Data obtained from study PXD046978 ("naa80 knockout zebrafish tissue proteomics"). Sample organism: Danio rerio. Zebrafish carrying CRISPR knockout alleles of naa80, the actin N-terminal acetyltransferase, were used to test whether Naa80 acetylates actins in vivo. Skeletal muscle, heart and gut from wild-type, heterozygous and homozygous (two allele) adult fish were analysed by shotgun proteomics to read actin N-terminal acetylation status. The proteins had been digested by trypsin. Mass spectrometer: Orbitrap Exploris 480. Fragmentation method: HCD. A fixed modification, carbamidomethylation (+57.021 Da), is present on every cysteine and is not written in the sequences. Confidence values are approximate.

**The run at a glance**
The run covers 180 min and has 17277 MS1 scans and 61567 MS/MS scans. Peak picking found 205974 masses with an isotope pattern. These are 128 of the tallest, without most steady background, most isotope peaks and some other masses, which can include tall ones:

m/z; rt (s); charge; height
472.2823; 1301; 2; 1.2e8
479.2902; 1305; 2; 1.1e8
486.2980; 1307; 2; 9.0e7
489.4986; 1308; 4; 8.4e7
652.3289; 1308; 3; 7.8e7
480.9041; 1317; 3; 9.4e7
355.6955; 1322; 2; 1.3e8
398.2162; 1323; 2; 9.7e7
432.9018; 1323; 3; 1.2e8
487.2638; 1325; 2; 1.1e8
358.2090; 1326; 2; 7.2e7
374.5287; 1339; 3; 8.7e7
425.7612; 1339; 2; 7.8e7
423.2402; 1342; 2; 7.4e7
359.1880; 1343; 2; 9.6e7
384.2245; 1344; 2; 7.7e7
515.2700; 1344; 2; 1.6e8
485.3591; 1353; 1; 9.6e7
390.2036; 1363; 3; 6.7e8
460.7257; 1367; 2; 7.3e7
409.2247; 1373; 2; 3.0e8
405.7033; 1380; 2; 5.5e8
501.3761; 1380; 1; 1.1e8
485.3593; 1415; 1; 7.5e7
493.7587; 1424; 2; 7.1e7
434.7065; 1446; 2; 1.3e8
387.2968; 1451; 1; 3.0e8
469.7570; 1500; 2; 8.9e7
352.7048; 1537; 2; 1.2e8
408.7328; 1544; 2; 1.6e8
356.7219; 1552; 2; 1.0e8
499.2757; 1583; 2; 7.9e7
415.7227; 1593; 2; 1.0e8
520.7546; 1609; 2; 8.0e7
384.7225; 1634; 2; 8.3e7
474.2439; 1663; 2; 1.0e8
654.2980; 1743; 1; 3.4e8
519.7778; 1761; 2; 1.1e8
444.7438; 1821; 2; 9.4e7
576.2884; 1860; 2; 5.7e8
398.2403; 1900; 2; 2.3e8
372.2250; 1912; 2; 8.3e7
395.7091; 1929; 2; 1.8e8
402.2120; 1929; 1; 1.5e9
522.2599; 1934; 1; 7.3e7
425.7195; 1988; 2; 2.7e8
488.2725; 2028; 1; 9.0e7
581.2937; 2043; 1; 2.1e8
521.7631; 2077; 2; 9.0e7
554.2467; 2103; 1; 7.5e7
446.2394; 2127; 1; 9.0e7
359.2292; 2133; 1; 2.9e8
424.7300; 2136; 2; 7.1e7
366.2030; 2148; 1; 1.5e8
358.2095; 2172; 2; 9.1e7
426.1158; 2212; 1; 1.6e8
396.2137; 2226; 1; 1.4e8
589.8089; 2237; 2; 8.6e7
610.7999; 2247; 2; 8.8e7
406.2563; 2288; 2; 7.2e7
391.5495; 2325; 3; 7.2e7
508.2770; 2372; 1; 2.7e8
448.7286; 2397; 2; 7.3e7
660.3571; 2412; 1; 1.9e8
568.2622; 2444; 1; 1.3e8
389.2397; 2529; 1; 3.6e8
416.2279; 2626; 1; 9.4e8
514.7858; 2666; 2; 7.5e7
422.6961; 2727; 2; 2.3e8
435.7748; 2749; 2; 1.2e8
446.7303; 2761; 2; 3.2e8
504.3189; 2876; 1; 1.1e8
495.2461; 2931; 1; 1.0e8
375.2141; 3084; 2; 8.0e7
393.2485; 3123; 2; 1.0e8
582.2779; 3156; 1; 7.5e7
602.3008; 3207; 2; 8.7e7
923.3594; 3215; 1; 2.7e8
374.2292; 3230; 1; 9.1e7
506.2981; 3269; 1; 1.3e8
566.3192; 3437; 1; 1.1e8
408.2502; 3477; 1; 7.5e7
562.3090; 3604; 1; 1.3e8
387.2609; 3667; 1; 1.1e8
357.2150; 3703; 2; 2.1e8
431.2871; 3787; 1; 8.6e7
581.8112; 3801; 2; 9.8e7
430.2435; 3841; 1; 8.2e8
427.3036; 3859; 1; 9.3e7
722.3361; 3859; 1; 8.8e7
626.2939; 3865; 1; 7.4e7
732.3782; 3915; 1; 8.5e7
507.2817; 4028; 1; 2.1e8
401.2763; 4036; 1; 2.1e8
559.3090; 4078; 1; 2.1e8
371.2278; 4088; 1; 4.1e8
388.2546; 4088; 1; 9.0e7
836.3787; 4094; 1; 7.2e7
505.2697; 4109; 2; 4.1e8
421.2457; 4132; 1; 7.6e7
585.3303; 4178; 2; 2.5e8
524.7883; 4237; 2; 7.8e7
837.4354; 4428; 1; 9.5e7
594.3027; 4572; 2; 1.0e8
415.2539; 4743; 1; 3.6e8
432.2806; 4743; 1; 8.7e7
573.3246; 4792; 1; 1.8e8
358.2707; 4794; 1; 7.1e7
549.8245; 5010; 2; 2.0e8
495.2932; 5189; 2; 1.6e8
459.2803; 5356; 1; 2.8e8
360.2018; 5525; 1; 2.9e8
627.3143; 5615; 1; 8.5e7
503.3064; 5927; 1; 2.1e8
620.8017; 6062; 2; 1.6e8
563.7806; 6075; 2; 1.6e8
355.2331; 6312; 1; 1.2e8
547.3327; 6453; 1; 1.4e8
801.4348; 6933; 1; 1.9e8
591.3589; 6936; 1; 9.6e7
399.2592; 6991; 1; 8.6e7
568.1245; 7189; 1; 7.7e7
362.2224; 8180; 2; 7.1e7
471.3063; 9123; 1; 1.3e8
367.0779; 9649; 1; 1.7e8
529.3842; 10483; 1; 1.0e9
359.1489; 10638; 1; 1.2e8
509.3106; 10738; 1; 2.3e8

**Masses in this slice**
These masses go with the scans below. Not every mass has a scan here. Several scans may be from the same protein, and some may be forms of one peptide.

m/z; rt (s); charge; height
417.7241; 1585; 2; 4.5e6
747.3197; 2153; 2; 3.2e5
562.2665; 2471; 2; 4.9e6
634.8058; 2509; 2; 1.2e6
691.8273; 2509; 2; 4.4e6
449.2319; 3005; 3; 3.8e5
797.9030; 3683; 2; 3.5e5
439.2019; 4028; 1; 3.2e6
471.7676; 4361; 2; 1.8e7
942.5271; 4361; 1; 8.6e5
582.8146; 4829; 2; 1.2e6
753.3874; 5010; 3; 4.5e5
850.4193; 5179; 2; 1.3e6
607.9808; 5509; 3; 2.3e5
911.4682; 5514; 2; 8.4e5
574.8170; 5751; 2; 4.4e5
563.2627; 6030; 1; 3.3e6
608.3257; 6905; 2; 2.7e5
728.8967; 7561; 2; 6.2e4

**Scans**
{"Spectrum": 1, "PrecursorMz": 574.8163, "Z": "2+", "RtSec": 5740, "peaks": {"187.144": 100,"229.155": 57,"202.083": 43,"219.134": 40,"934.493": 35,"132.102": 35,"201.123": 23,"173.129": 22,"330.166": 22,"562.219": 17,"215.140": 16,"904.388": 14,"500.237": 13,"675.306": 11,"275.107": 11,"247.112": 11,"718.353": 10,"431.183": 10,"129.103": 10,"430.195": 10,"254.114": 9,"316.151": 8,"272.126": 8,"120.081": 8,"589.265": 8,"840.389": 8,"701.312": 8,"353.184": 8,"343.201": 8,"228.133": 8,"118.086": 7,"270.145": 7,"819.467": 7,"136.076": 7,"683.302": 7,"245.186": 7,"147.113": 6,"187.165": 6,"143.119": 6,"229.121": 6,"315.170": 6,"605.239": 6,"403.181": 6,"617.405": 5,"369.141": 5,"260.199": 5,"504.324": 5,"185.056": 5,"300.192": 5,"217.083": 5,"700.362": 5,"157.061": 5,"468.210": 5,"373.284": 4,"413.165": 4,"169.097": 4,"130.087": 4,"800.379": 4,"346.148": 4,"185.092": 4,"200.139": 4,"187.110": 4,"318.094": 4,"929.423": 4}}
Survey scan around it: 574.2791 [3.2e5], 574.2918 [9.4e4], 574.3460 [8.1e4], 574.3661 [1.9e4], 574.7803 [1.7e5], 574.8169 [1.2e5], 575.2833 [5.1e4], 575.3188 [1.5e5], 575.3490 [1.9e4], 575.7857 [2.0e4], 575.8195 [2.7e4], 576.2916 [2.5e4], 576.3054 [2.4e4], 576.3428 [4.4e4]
Matched peaks: 147.113 [y1], 260.199 [y2], 373.284 [y3], 504.324 [y4], 617.405 [y5], 819.467 [y7], 934.493 [y8], 215.140 [b2], 330.166 [b3], 129.103 [y1-H2O], 130.087 [y1-NH3], 187.144 [a2], 316.151 [internal-IDS], 318.094 [internal-DSD]
Rank 1: TIDSDIMLIK (prob. 0.99)
Source protein: Serine protease 59, tandem duplicate 2 isoform X1 (prss59.2, A0AC58HF42)

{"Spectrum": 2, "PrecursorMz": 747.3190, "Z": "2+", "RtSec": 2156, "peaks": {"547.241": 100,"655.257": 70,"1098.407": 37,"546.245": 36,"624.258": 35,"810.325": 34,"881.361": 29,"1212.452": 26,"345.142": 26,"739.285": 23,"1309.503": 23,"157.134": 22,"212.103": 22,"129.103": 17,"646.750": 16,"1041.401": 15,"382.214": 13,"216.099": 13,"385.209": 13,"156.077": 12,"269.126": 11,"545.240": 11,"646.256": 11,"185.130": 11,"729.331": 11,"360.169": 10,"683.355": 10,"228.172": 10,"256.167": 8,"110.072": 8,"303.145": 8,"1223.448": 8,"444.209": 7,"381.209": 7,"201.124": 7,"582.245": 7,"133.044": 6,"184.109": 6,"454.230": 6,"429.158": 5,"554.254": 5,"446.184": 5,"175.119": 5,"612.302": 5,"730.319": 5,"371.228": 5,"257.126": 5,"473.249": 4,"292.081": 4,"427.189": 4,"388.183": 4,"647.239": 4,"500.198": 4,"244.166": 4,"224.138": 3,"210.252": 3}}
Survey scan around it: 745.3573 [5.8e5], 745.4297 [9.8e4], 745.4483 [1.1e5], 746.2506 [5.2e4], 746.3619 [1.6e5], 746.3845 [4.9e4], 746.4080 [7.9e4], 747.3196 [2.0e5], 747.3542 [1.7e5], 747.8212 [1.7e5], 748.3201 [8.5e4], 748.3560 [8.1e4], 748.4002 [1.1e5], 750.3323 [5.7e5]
Matched peaks: 175.119 [y1], 624.258 [y5], 739.285 [y6], 810.325 [y7], 881.361 [y8], 1041.401 [y9], 1098.407 [y10], 1212.452 [y11], 1309.503 [y12], 655.257 [y12++], 185.130 [b2], 646.256 [y12-H2O++], 646.750 [y12-NH3++], 157.134 [a2], 184.109 [internal-PN-CO], 212.103 [internal-PN], 269.126 [internal-PNG], 345.142 [internal-ADGT], 429.158 [internal-PNGC], 133.044 [immonium C(cam)]
Rank 1: ALPNGCAADGTMCR (prob. 0.99)
Source protein: Serine protease 59, tandem duplicate 2 isoform X1 (prss59.2, A0AC58HF42)

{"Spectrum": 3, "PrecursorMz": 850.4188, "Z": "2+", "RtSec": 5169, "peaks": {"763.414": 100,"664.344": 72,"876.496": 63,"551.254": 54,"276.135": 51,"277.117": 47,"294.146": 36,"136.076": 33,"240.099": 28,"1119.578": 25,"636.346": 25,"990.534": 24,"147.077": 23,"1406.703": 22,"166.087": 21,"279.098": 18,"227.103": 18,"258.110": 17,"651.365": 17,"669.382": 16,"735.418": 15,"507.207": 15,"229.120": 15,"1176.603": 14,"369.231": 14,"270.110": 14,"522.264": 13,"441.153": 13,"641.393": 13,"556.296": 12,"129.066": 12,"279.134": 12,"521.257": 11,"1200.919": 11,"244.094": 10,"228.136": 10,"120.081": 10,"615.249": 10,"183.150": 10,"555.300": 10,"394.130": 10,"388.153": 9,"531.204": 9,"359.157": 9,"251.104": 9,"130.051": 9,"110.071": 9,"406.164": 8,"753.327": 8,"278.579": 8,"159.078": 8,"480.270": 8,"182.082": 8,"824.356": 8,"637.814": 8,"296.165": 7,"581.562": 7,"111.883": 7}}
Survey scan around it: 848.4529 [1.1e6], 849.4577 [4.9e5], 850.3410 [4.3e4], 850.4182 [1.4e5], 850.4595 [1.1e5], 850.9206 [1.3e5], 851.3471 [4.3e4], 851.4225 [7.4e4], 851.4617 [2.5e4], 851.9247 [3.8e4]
Matched peaks: 166.087 [y1], 294.146 [y2], 551.254 [b5], 664.344 [b6], 763.414 [b7], 876.496 [b8], 990.534 [b9], 1119.578 [b10], 1176.603 [b11], 1406.703 [b13], 276.135 [y2-H2O], 277.117 [y2-NH3], 406.164 [y3-NH3], 507.207 [y4-NH3], 636.346 [a6], 735.418 [a7], 159.078 [internal-GT], 228.136 [internal-NI], 240.099 [internal-EQ-H2O], 244.094 [internal-NE], 258.110 [internal-EQ], 359.157 [internal-TEQ], 110.071 [immonium H], 120.081 [immonium F]
Rank 1: LGEHNIVINEGTEQF (prob. 0.99)
Source protein: Serine protease 59, tandem duplicate 2 isoform X1 (prss59.2, A0AC58HF42)

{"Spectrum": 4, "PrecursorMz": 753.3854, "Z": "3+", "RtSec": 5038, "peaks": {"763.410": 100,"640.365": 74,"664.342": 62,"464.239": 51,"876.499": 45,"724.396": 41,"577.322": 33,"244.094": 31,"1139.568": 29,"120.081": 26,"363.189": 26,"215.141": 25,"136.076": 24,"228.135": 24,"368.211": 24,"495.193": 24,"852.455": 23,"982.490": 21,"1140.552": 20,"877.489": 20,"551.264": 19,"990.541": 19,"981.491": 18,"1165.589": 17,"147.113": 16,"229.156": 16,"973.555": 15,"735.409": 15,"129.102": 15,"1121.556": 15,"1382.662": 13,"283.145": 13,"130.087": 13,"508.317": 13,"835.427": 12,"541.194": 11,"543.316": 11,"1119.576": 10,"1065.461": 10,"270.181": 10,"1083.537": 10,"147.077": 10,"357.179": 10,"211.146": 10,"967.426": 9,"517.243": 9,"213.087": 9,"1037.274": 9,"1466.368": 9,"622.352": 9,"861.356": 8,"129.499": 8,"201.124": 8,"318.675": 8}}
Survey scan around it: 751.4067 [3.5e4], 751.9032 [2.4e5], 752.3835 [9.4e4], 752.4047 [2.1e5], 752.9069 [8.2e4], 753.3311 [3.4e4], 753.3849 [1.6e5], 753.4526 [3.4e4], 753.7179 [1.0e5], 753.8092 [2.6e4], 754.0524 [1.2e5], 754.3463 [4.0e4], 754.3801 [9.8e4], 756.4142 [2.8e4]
Relative to scan 3, the neutral mass is about 558.31 Da heavier. Shared peaks include scan 3's b5, b6, b7, b8, b9 and b10. Moved by the same mass: that scan's y1 to 724.396 (y6 here), y2 to 852.455 (y7 here).
Matched peaks: 147.113 [y1], 363.189 [y3], 464.239 [y4], 577.322 [y5], 724.396 [y6], 852.455 [y7], 981.491 [y8], 1139.568 [y10], 1382.662 [y12], 551.264 [b5], 664.342 [b6], 763.410 [b7], 876.499 [b8], 990.541 [b9], 1119.576 [b10], 129.102 [y1-H2O], 130.087 [y1-NH3], 835.427 [y7-NH3], 1121.556 [y10-H2O], 215.141 [internal-IT], 228.135 [internal-NI], 244.094 [internal-NE], 357.179 [internal-INE], 120.081 [immonium F], 982.490 [y8 isotope]
Rank 1: LGEHNIVINEGTEQFITSEK (prob. 0.99)
Source protein: Serine protease 59, tandem duplicate 2 isoform X1 (prss59.2, A0AC58HF42)

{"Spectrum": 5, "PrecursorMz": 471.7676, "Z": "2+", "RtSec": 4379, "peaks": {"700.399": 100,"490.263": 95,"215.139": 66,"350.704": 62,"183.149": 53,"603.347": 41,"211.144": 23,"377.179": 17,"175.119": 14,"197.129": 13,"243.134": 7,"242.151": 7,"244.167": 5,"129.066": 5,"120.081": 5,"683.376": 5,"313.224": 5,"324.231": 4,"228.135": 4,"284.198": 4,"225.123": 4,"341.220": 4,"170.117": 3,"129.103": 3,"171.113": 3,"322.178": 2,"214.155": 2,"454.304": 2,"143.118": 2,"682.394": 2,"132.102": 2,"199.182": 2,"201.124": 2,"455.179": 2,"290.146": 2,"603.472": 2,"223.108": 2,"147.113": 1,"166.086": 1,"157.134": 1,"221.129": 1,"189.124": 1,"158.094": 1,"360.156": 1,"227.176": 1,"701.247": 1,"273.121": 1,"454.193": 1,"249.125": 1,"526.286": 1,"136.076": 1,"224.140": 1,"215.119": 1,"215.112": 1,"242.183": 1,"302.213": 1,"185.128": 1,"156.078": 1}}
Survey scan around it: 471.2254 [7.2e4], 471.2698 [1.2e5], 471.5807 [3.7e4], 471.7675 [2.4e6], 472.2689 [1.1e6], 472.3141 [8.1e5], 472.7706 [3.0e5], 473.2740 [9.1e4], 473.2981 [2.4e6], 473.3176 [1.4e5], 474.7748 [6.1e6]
Matched peaks: 175.119 [y1], 290.146 [y2], 377.179 [y3], 490.263 [y4], 603.347 [y5], 700.399 [y6], 350.704 [y6++], 243.134 [b2], 158.094 [y1-NH3], 273.121 [y2-NH3], 360.156 [y3-NH3], 682.394 [y6-H2O], 683.376 [y6-NH3], 225.123 [b2-H2O], 322.178 [b3-H2O], 215.139 [a2], 183.149 [internal-IP-CO], 199.182 [internal-IL-CO], 201.124 [internal-LS], 211.144 [internal-IP], 227.176 [internal-IL], 324.231 [internal-IPI], 526.286 [internal-PILSD]
Rank 1: EIPILSDR (prob. 0.99)
Source protein: Serine protease 59, tandem duplicate 2 isoform X1 (prss59.2, A0AC58HF42)

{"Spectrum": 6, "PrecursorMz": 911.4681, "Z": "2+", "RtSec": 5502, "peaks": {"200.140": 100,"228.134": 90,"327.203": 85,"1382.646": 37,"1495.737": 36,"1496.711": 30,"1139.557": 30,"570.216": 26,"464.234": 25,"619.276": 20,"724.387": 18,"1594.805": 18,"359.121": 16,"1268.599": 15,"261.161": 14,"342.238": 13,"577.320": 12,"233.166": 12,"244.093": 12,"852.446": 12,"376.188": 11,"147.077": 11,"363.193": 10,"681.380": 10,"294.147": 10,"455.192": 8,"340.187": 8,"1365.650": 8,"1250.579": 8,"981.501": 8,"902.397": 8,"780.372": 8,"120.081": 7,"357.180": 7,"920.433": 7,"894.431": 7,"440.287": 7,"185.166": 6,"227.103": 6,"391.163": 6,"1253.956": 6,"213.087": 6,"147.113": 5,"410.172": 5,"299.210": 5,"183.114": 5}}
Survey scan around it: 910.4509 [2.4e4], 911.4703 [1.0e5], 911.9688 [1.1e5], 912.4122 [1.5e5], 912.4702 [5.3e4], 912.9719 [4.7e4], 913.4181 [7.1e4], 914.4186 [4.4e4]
Relative to scan 4, the neutral mass is about 436.21 Da lighter. Shared peaks include scan 4's y3, y4, y5, y6, y7, y8, y10 and y12. Shifted by that mass: scan 4's b6 to 228.134 (b2 here), b7 to 327.203 (b3 here), b8 to 440.287 (b4 here).
Matched peaks: 147.113 [y1], 363.193 [y3], 464.234 [y4], 577.320 [y5], 724.387 [y6], 852.446 [y7], 981.501 [y8], 1139.557 [y10], 1268.599 [y11], 1382.646 [y12], 1495.737 [y13], 1594.805 [y14], 228.134 [b2], 327.203 [b3], 440.287 [b4], 1250.579 [y11-H2O], 200.140 [a2], 299.210 [a3], 233.166 [internal-FI-CO], 244.093 [internal-NE], 261.161 [internal-FI], 357.180 [internal-INE], 120.081 [immonium F]
Rank 1: NIVINEGTEQFITSEK (prob. 0.99)
Source protein: Serine protease 59, tandem duplicate 2 isoform X1 (prss59.2, A0AC58HF42)

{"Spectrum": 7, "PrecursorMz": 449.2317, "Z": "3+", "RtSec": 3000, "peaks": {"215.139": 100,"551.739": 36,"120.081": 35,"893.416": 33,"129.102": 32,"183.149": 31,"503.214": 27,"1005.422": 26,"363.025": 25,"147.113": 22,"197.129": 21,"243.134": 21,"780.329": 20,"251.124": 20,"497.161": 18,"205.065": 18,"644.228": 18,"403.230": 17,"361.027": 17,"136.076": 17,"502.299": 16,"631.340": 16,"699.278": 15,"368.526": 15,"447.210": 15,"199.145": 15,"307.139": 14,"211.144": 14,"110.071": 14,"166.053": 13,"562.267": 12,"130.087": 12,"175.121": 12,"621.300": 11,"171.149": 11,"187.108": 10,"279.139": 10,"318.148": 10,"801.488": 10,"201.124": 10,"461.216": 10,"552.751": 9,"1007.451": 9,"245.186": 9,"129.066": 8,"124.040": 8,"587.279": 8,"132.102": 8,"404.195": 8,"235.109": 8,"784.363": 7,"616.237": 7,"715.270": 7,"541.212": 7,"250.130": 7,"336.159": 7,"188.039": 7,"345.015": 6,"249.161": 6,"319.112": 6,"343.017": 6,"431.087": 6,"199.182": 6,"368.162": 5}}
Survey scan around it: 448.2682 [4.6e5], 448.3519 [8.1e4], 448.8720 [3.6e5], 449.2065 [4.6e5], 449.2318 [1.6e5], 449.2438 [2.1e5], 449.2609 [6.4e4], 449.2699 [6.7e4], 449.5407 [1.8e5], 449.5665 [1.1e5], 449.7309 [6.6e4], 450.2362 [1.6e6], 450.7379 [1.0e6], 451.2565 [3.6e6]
Against scan 5, this peptide measures about 403.15 Da heavier. The peaks in common include scan 5's b2. Shifted by that mass: that scan's y3 to 780.329 (y6 here), y4 to 893.416 (y7 here).
Matched peaks: 147.113 [y1], 780.329 [y6], 893.416 [y7], 447.210 [y7++], 243.134 [b2], 129.102 [y1-H2O], 130.087 [y1-NH3], 215.139 [a2]
Rank 1: EIPILSDRDCK (prob. 0.99)
Source protein: Serine protease 59, tandem duplicate 2 isoform X1 (prss59.2, A0AC58HF42)

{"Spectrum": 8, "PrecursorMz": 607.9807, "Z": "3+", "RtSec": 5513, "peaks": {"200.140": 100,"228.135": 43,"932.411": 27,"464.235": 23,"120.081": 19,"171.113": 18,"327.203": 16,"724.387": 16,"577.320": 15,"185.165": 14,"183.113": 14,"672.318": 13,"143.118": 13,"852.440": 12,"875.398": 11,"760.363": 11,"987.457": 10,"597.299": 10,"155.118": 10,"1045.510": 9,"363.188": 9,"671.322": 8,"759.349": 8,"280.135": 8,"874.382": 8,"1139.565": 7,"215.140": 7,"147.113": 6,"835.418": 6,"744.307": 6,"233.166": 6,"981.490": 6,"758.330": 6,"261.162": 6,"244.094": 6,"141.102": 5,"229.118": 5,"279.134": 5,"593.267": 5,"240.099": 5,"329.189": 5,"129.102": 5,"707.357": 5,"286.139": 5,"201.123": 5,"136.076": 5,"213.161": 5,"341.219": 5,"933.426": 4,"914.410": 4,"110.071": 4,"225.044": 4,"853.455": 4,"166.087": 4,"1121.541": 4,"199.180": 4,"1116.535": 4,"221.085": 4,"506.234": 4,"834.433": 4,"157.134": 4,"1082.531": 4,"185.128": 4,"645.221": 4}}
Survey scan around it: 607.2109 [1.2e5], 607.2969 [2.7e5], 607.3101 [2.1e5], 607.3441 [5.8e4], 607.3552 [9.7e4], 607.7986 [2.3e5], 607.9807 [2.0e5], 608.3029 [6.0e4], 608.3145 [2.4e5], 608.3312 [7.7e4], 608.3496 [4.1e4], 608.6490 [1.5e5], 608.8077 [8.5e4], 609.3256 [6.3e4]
The same neutral mass as scan 6, at another charge and at about the same time. Recurring here: scan 6's y1, y3, y4, y5, y6, y7, y8 and y10.
Matched peaks: 147.113 [y1], 363.188 [y3], 464.235 [y4], 577.320 [y5], 724.387 [y6], 852.440 [y7], 981.490 [y8], 1082.531 [y9], 1139.565 [y10], 228.135 [b2], 327.203 [b3], 129.102 [y1-H2O], 707.357 [y6-NH3], 834.433 [y7-H2O], 835.418 [y7-NH3], 1121.541 [y10-H2O], 200.140 [a2], 185.165 [internal-IV-CO], 213.161 [internal-IV], 215.140 [internal-IT], 233.166 [internal-FI-CO], 244.094 [internal-NE], 261.162 [internal-FI], 120.081 [immonium F]
Rank 1: NIVINEGTEQFITSEK (prob. 0.99)
Source protein: Serine protease 59, tandem duplicate 2 isoform X1 (prss59.2, A0AC58HF42)

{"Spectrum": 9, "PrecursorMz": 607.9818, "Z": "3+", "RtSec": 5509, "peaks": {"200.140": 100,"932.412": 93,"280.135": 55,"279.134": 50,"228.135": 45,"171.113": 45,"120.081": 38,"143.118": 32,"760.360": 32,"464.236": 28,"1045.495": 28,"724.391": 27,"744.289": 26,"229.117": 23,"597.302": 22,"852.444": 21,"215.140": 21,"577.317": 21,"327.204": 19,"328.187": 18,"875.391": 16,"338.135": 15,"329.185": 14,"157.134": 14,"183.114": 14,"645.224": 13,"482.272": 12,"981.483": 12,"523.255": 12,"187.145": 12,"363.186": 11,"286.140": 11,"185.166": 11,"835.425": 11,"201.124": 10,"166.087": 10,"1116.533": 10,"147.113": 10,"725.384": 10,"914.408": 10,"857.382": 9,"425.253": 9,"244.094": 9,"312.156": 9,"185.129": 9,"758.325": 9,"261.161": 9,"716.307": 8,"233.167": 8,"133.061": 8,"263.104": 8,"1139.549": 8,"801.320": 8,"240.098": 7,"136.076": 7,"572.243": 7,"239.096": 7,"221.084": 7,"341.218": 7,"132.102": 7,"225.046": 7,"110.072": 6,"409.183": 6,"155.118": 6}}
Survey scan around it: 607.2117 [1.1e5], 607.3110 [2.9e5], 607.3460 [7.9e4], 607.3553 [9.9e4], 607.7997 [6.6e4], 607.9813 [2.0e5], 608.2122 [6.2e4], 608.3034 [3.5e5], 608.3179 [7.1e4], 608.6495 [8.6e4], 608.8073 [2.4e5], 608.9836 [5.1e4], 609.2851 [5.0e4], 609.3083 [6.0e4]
Same neutral mass as scan 6, at another charge and at about the same time. The peaks in common include that scan's y1, y3, y4, y5, y6, y7, y8 and y10.
Matched peaks: 147.113 [y1], 363.186 [y3], 464.236 [y4], 577.317 [y5], 724.391 [y6], 852.444 [y7], 981.483 [y8], 1139.549 [y10], 228.135 [b2], 327.204 [b3], 835.425 [y7-NH3], 200.140 [a2], 120.081 [immonium F]
Rank 1: NIVINEGTEQFITSEK (prob. 0.99)
Source protein: Serine protease 59, tandem duplicate 2 isoform X1 (prss59.2, A0AC58HF42)

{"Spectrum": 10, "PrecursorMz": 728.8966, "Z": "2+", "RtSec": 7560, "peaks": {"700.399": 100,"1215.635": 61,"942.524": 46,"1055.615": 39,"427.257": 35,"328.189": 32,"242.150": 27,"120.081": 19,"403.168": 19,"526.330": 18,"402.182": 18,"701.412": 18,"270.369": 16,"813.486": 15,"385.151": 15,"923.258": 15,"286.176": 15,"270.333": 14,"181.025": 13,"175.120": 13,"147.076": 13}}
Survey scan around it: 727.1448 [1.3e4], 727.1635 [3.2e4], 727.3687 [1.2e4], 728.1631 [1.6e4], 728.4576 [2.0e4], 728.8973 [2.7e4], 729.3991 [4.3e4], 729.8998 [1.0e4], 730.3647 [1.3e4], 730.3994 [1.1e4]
Matched peaks: 175.120 [y1], 700.399 [y6], 813.486 [y7], 942.524 [y8], 1055.615 [y9], 1215.635 [y10], 242.150 [b2], 402.182 [b3], 385.151 [b3-NH3], 403.168 [internal-CLE]
Rank 1: LQCLEIPILSDR (prob. 0.99)
Source protein: Serine protease 59, tandem duplicate 2 isoform X1 (prss59.2, A0AC58HF42)

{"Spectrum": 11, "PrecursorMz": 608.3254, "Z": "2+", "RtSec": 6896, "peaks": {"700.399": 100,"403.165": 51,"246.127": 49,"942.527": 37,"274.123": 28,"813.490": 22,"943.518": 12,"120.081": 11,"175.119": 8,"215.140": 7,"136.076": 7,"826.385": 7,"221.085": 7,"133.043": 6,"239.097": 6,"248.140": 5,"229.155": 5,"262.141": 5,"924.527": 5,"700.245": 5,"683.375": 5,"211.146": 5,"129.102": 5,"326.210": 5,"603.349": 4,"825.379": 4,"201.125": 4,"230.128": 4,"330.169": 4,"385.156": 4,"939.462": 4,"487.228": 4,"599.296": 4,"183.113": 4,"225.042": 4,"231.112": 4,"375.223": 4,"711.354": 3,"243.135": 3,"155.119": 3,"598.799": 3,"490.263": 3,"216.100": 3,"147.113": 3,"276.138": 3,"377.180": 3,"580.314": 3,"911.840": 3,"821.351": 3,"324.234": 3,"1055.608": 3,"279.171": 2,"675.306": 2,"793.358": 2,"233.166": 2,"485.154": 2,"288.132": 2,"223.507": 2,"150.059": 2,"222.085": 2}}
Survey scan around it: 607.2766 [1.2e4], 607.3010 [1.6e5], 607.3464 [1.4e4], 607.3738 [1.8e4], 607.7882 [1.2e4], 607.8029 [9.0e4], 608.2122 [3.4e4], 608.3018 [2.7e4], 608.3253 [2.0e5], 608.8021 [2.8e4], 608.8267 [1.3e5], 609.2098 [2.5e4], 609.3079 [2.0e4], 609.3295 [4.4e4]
Against scan 10, this peptide measures about 241.14 Da lighter. The peaks in common include scan 10's y1, y6, y7, y8 and y9.
Matched peaks: 175.119 [y1], 377.180 [y3], 490.263 [y4], 603.349 [y5], 700.399 [y6], 813.490 [y7], 942.527 [y8], 1055.608 [y9], 274.123 [b2], 403.165 [b3], 683.375 [y6-NH3], 385.156 [b3-H2O], 133.043 [a1], 246.127 [a2], 183.113 [internal-LS-H2O], 201.125 [internal-LS], 211.146 [internal-IP], 215.140 [internal-LE-CO], 243.135 [internal-LE]
Rank 1: CLEIPILSDR (prob. 0.99)
Source protein: Serine protease 59, tandem duplicate 2 isoform X1 (prss59.2, A0AC58HF42)

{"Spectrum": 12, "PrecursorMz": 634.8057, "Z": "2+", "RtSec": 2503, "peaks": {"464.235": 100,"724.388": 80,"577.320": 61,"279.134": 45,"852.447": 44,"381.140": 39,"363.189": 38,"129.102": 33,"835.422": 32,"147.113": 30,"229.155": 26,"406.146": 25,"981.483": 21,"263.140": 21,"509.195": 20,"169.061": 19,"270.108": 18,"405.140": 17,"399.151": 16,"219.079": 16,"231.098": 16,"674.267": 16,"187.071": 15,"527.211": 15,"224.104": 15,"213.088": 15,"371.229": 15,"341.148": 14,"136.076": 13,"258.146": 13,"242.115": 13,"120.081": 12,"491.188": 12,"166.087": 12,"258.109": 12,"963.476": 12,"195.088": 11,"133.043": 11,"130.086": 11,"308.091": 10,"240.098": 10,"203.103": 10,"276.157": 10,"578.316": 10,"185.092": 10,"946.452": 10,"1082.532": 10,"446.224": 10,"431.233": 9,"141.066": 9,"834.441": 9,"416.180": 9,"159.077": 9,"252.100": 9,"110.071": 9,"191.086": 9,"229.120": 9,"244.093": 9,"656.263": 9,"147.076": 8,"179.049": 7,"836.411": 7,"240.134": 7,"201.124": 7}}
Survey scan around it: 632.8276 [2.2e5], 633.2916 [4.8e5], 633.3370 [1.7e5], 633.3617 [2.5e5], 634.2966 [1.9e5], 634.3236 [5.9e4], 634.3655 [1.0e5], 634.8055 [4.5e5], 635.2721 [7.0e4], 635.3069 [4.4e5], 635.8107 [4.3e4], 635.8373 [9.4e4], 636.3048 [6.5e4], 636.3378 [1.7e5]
Against scan 8, the neutral mass is about 553.32 Da lighter. The peaks in common include scan 8's y1, y3, y4, y5, y6, y7, y8 and y9.
Matched peaks: 147.113 [y1], 276.157 [y2], 363.189 [y3], 464.235 [y4], 577.320 [y5], 724.388 [y6], 852.447 [y7], 981.483 [y8], 1082.532 [y9], 187.071 [b2], 129.102 [y1-H2O], 130.086 [y1-NH3], 258.146 [y2-H2O], 446.224 [y4-H2O], 834.441 [y7-H2O], 835.422 [y7-NH3], 963.476 [y8-H2O], 169.061 [b2-H2O], 270.108 [b3-H2O], 399.151 [b4-H2O], 527.211 [b5-H2O], 159.077 [a2], 203.103 [internal-TE-CO], 213.088 [internal-TE-H2O], 231.098 [internal-TE], 240.098 [internal-EQ-H2O], 258.109 [internal-EQ], 416.180 [internal-GTEQ], 120.081 [immonium F]
Rank 1: EGTEQFITSEK (prob. 0.99)
Source protein: Serine protease 59, tandem duplicate 2 isoform X1 (prss59.2, A0AC58HF42)

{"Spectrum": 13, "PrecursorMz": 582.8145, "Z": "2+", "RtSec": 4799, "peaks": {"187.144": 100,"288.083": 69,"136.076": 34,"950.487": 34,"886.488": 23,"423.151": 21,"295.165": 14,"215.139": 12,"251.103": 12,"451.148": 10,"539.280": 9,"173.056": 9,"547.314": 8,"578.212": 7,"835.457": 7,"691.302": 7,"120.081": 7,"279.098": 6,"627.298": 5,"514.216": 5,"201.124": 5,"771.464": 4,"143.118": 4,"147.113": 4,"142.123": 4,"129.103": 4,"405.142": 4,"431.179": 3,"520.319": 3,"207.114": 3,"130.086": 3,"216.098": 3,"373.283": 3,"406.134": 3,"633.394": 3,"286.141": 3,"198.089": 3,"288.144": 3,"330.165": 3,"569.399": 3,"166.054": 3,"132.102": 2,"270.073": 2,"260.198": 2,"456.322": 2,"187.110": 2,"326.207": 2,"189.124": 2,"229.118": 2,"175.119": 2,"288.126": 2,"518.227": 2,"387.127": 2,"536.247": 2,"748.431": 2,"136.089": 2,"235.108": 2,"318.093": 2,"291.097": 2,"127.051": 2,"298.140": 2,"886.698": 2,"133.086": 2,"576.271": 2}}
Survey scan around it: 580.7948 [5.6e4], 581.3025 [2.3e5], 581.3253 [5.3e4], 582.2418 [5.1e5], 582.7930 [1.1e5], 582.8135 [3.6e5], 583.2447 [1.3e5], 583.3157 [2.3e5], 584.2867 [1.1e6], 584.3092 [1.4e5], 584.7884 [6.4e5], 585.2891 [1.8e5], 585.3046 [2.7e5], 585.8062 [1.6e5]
Compared with scan 1, the neutral mass is about 16.00 Da heavier. Recurring here: scan 1's b2, b3, y1, y2 and y3. Moved by the same mass: scan 1's y4 to 520.319, y5 to 633.394, y7 to 835.457, y8 to 950.487.
Matched peaks: 147.113 [y1], 260.198 [y2], 373.283 [y3], 520.319 [y4], 633.394 [y5], 748.431 [y6], 835.457 [y7], 950.487 [y8], 215.139 [b2], 330.165 [b3], 129.103 [y1-H2O], 130.086 [y1-NH3], 456.322 [y4-CH4SO], 569.399 [y5-CH4SO], 771.464 [y7-CH4SO], 886.488 [y8-CH4SO], 514.216 [b5-H2O], 627.298 [b6-H2O], 187.144 [a2], 318.093 [internal-DSD], 431.179 [internal-IDSD]
Rank 1: TIDSDIM[Oxidation]LIK (prob. 0.99)
Source protein: Serine protease 59, tandem duplicate 2 isoform X1 (prss59.2, A0AC58HF42)

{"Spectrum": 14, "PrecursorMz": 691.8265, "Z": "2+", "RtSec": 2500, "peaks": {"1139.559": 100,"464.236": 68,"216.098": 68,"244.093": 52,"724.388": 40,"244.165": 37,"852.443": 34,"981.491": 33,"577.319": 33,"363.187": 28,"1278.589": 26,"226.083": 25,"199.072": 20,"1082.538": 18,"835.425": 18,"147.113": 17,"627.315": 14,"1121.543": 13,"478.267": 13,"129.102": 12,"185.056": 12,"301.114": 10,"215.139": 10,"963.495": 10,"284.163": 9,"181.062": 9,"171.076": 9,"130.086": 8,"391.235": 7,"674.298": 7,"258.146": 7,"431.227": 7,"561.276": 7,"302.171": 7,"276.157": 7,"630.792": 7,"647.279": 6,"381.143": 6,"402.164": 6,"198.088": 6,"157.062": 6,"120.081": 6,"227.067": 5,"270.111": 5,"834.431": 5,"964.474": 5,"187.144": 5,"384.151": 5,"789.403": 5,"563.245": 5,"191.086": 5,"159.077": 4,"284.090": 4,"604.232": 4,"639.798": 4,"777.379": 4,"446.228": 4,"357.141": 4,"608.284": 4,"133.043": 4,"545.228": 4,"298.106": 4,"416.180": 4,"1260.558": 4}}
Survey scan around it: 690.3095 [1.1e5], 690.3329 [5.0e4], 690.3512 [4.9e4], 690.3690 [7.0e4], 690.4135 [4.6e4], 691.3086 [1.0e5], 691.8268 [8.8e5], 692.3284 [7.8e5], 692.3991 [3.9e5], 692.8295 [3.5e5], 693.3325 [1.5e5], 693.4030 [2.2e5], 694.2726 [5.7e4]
Compared with scan 12, the neutral mass is about 114.04 Da heavier. The two peak together, so the shorter may have broken off the longer in the ion source. Recurring here: scan 12's y2, y3, y4, y5, y6, y7, y8 and y9. Moved by the same mass: that scan's b2 to 301.114 (b3 here).
Matched peaks: 147.113 [y1], 276.157 [y2], 363.187 [y3], 464.236 [y4], 577.319 [y5], 724.388 [y6], 852.443 [y7], 981.491 [y8], 1082.538 [y9], 1139.559 [y10], 244.093 [b2], 301.114 [b3], 402.164 [b4], 129.102 [y1-H2O], 130.086 [y1-NH3], 258.146 [y2-H2O], 446.228 [y4-H2O], 834.431 [y7-H2O], 835.425 [y7-NH3], 1121.543 [y10-H2O], 561.276 [y10-H2O++], 226.083 [b2-H2O], 227.067 [b2-NH3], 284.090 [b3-NH3], 384.151 [b4-H2O], 216.098 [a2], 159.077 [internal-GT], 187.144 [internal-IT-CO], 215.139 [internal-IT], 284.163 [internal-ITS-H2O], 302.171 [internal-ITS], 416.180 [internal-GTEQ], 120.081 [immonium F]
Rank 1: NEGTEQFITSEK (prob. 0.99)
Source protein: Serine protease 59, tandem duplicate 2 isoform X1 (prss59.2, A0AC58HF42)

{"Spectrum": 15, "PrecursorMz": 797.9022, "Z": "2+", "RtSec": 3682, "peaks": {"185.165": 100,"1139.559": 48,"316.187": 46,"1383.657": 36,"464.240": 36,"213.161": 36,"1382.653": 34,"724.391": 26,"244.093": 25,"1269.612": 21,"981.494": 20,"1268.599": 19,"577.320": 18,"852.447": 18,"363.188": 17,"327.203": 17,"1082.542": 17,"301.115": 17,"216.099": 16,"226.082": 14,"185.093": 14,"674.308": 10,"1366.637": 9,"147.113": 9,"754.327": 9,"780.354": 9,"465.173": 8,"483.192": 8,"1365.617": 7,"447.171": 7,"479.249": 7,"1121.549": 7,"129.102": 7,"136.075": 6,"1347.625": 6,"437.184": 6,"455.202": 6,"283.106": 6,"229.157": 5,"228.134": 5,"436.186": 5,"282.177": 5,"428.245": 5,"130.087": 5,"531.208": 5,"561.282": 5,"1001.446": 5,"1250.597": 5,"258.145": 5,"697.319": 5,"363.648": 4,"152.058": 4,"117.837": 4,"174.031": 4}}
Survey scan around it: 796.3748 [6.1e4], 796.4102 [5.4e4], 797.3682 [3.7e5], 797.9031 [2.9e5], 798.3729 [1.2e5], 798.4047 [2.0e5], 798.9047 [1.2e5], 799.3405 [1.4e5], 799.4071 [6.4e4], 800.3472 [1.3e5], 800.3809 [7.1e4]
Compared with scan 14, this peptide measures about 212.15 Da heavier. Recurring here: scan 14's y3, y4, y5, y6, y7, y8, y9 and y10.
Matched peaks: 147.113 [y1], 363.188 [y3], 464.240 [y4], 577.320 [y5], 724.391 [y6], 852.447 [y7], 981.494 [y8], 1082.542 [y9], 1139.559 [y10], 1268.599 [y11], 1382.653 [y12], 213.161 [b2], 327.203 [b3], 129.102 [y1-H2O], 130.087 [y1-NH3], 258.145 [y2-H2O], 1121.549 [y10-H2O], 561.282 [y10-H2O++], 1250.597 [y11-H2O], 1365.617 [y12-NH3], 1001.446 [b9-NH3], 185.165 [a2], 216.099 [internal-NE-CO], 226.082 [internal-NE-H2O], 228.134 [internal-IN], 244.093 [internal-NE], 283.106 [internal-NEG-H2O], 301.115 [internal-NEG], 1269.612 [y11 isotope], 1383.657 [y12 isotope]
Rank 1: VINEGTEQFITSEK (prob. 0.99)
Source protein: Serine protease 59, tandem duplicate 2 isoform X1 (prss59.2, A0AC58HF42)

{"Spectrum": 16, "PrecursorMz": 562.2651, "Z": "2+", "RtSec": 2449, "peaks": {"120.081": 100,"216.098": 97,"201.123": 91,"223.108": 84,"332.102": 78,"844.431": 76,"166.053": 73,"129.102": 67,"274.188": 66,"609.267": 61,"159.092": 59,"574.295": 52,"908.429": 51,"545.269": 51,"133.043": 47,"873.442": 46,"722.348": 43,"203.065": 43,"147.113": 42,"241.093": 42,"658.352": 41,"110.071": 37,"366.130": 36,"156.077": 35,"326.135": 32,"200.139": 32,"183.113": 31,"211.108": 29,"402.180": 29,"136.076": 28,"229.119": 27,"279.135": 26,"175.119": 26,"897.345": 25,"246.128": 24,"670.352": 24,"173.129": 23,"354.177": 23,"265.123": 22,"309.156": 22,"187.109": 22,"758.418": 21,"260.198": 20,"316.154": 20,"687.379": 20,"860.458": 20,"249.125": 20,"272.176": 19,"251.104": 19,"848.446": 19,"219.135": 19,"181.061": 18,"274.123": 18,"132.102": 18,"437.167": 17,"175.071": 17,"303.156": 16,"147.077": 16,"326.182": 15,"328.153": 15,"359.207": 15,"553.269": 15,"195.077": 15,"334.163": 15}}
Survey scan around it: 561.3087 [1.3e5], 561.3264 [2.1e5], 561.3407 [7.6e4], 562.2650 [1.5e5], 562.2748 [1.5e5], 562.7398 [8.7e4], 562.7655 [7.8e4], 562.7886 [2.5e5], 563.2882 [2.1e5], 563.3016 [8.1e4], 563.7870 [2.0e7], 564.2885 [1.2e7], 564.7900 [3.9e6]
Matched peaks: 175.119 [y1], 609.267 [y5], 722.348 [y6], 908.429 [y7], 216.098 [b2], 402.180 [b3], 359.207 [y3-CH4SO], 545.269 [y5-CH4SO], 658.352 [y6-CH4SO], 844.431 [y7-CH4SO], 159.092 [immonium W]
Rank 1: SQWIADTM[Oxidation]R (prob. 0.98)
Source protein: Serine protease 59, tandem duplicate 2 isoform X1 (prss59.2, A0AC58HF42)

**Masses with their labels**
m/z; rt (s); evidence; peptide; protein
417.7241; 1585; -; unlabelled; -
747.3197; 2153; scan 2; ALPNGCAADGTMCR; prss59.2
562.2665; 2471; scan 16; SQWIADTM[Oxidation]R; prss59.2
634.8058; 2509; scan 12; EGTEQFITSEK; prss59.2
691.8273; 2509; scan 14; NEGTEQFITSEK; prss59.2
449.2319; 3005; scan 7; EIPILSDRDCK; prss59.2
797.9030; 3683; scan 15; VINEGTEQFITSEK; prss59.2
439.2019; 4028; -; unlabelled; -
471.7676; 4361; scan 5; EIPILSDR; prss59.2
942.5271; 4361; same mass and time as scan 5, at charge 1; EIPILSDR; prss59.2
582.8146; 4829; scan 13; TIDSDIM[Oxidation]LIK; prss59.2
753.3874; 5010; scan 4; LGEHNIVINEGTEQFITSEK; prss59.2
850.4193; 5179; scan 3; LGEHNIVINEGTEQF; prss59.2
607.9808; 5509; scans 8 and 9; NIVINEGTEQFITSEK; prss59.2
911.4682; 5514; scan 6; NIVINEGTEQFITSEK; prss59.2
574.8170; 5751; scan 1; TIDSDIMLIK; prss59.2
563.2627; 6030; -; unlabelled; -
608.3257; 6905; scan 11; CLEIPILSDR; prss59.2
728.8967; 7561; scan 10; LQCLEIPILSDR; prss59.2

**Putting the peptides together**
- Scans 1, 2, 3, 4, 5, 6, 7, 8, 9, 10, 11, 12, 13, 14, 15 and 16: 13 peptides of Serine protease 59, tandem duplicate 2 isoform X1 (prss59.2, A0AC58HF42). These scans cover residues 84-103, 114-123, 138-151, 168-182 and 246-254 of its 256 residues.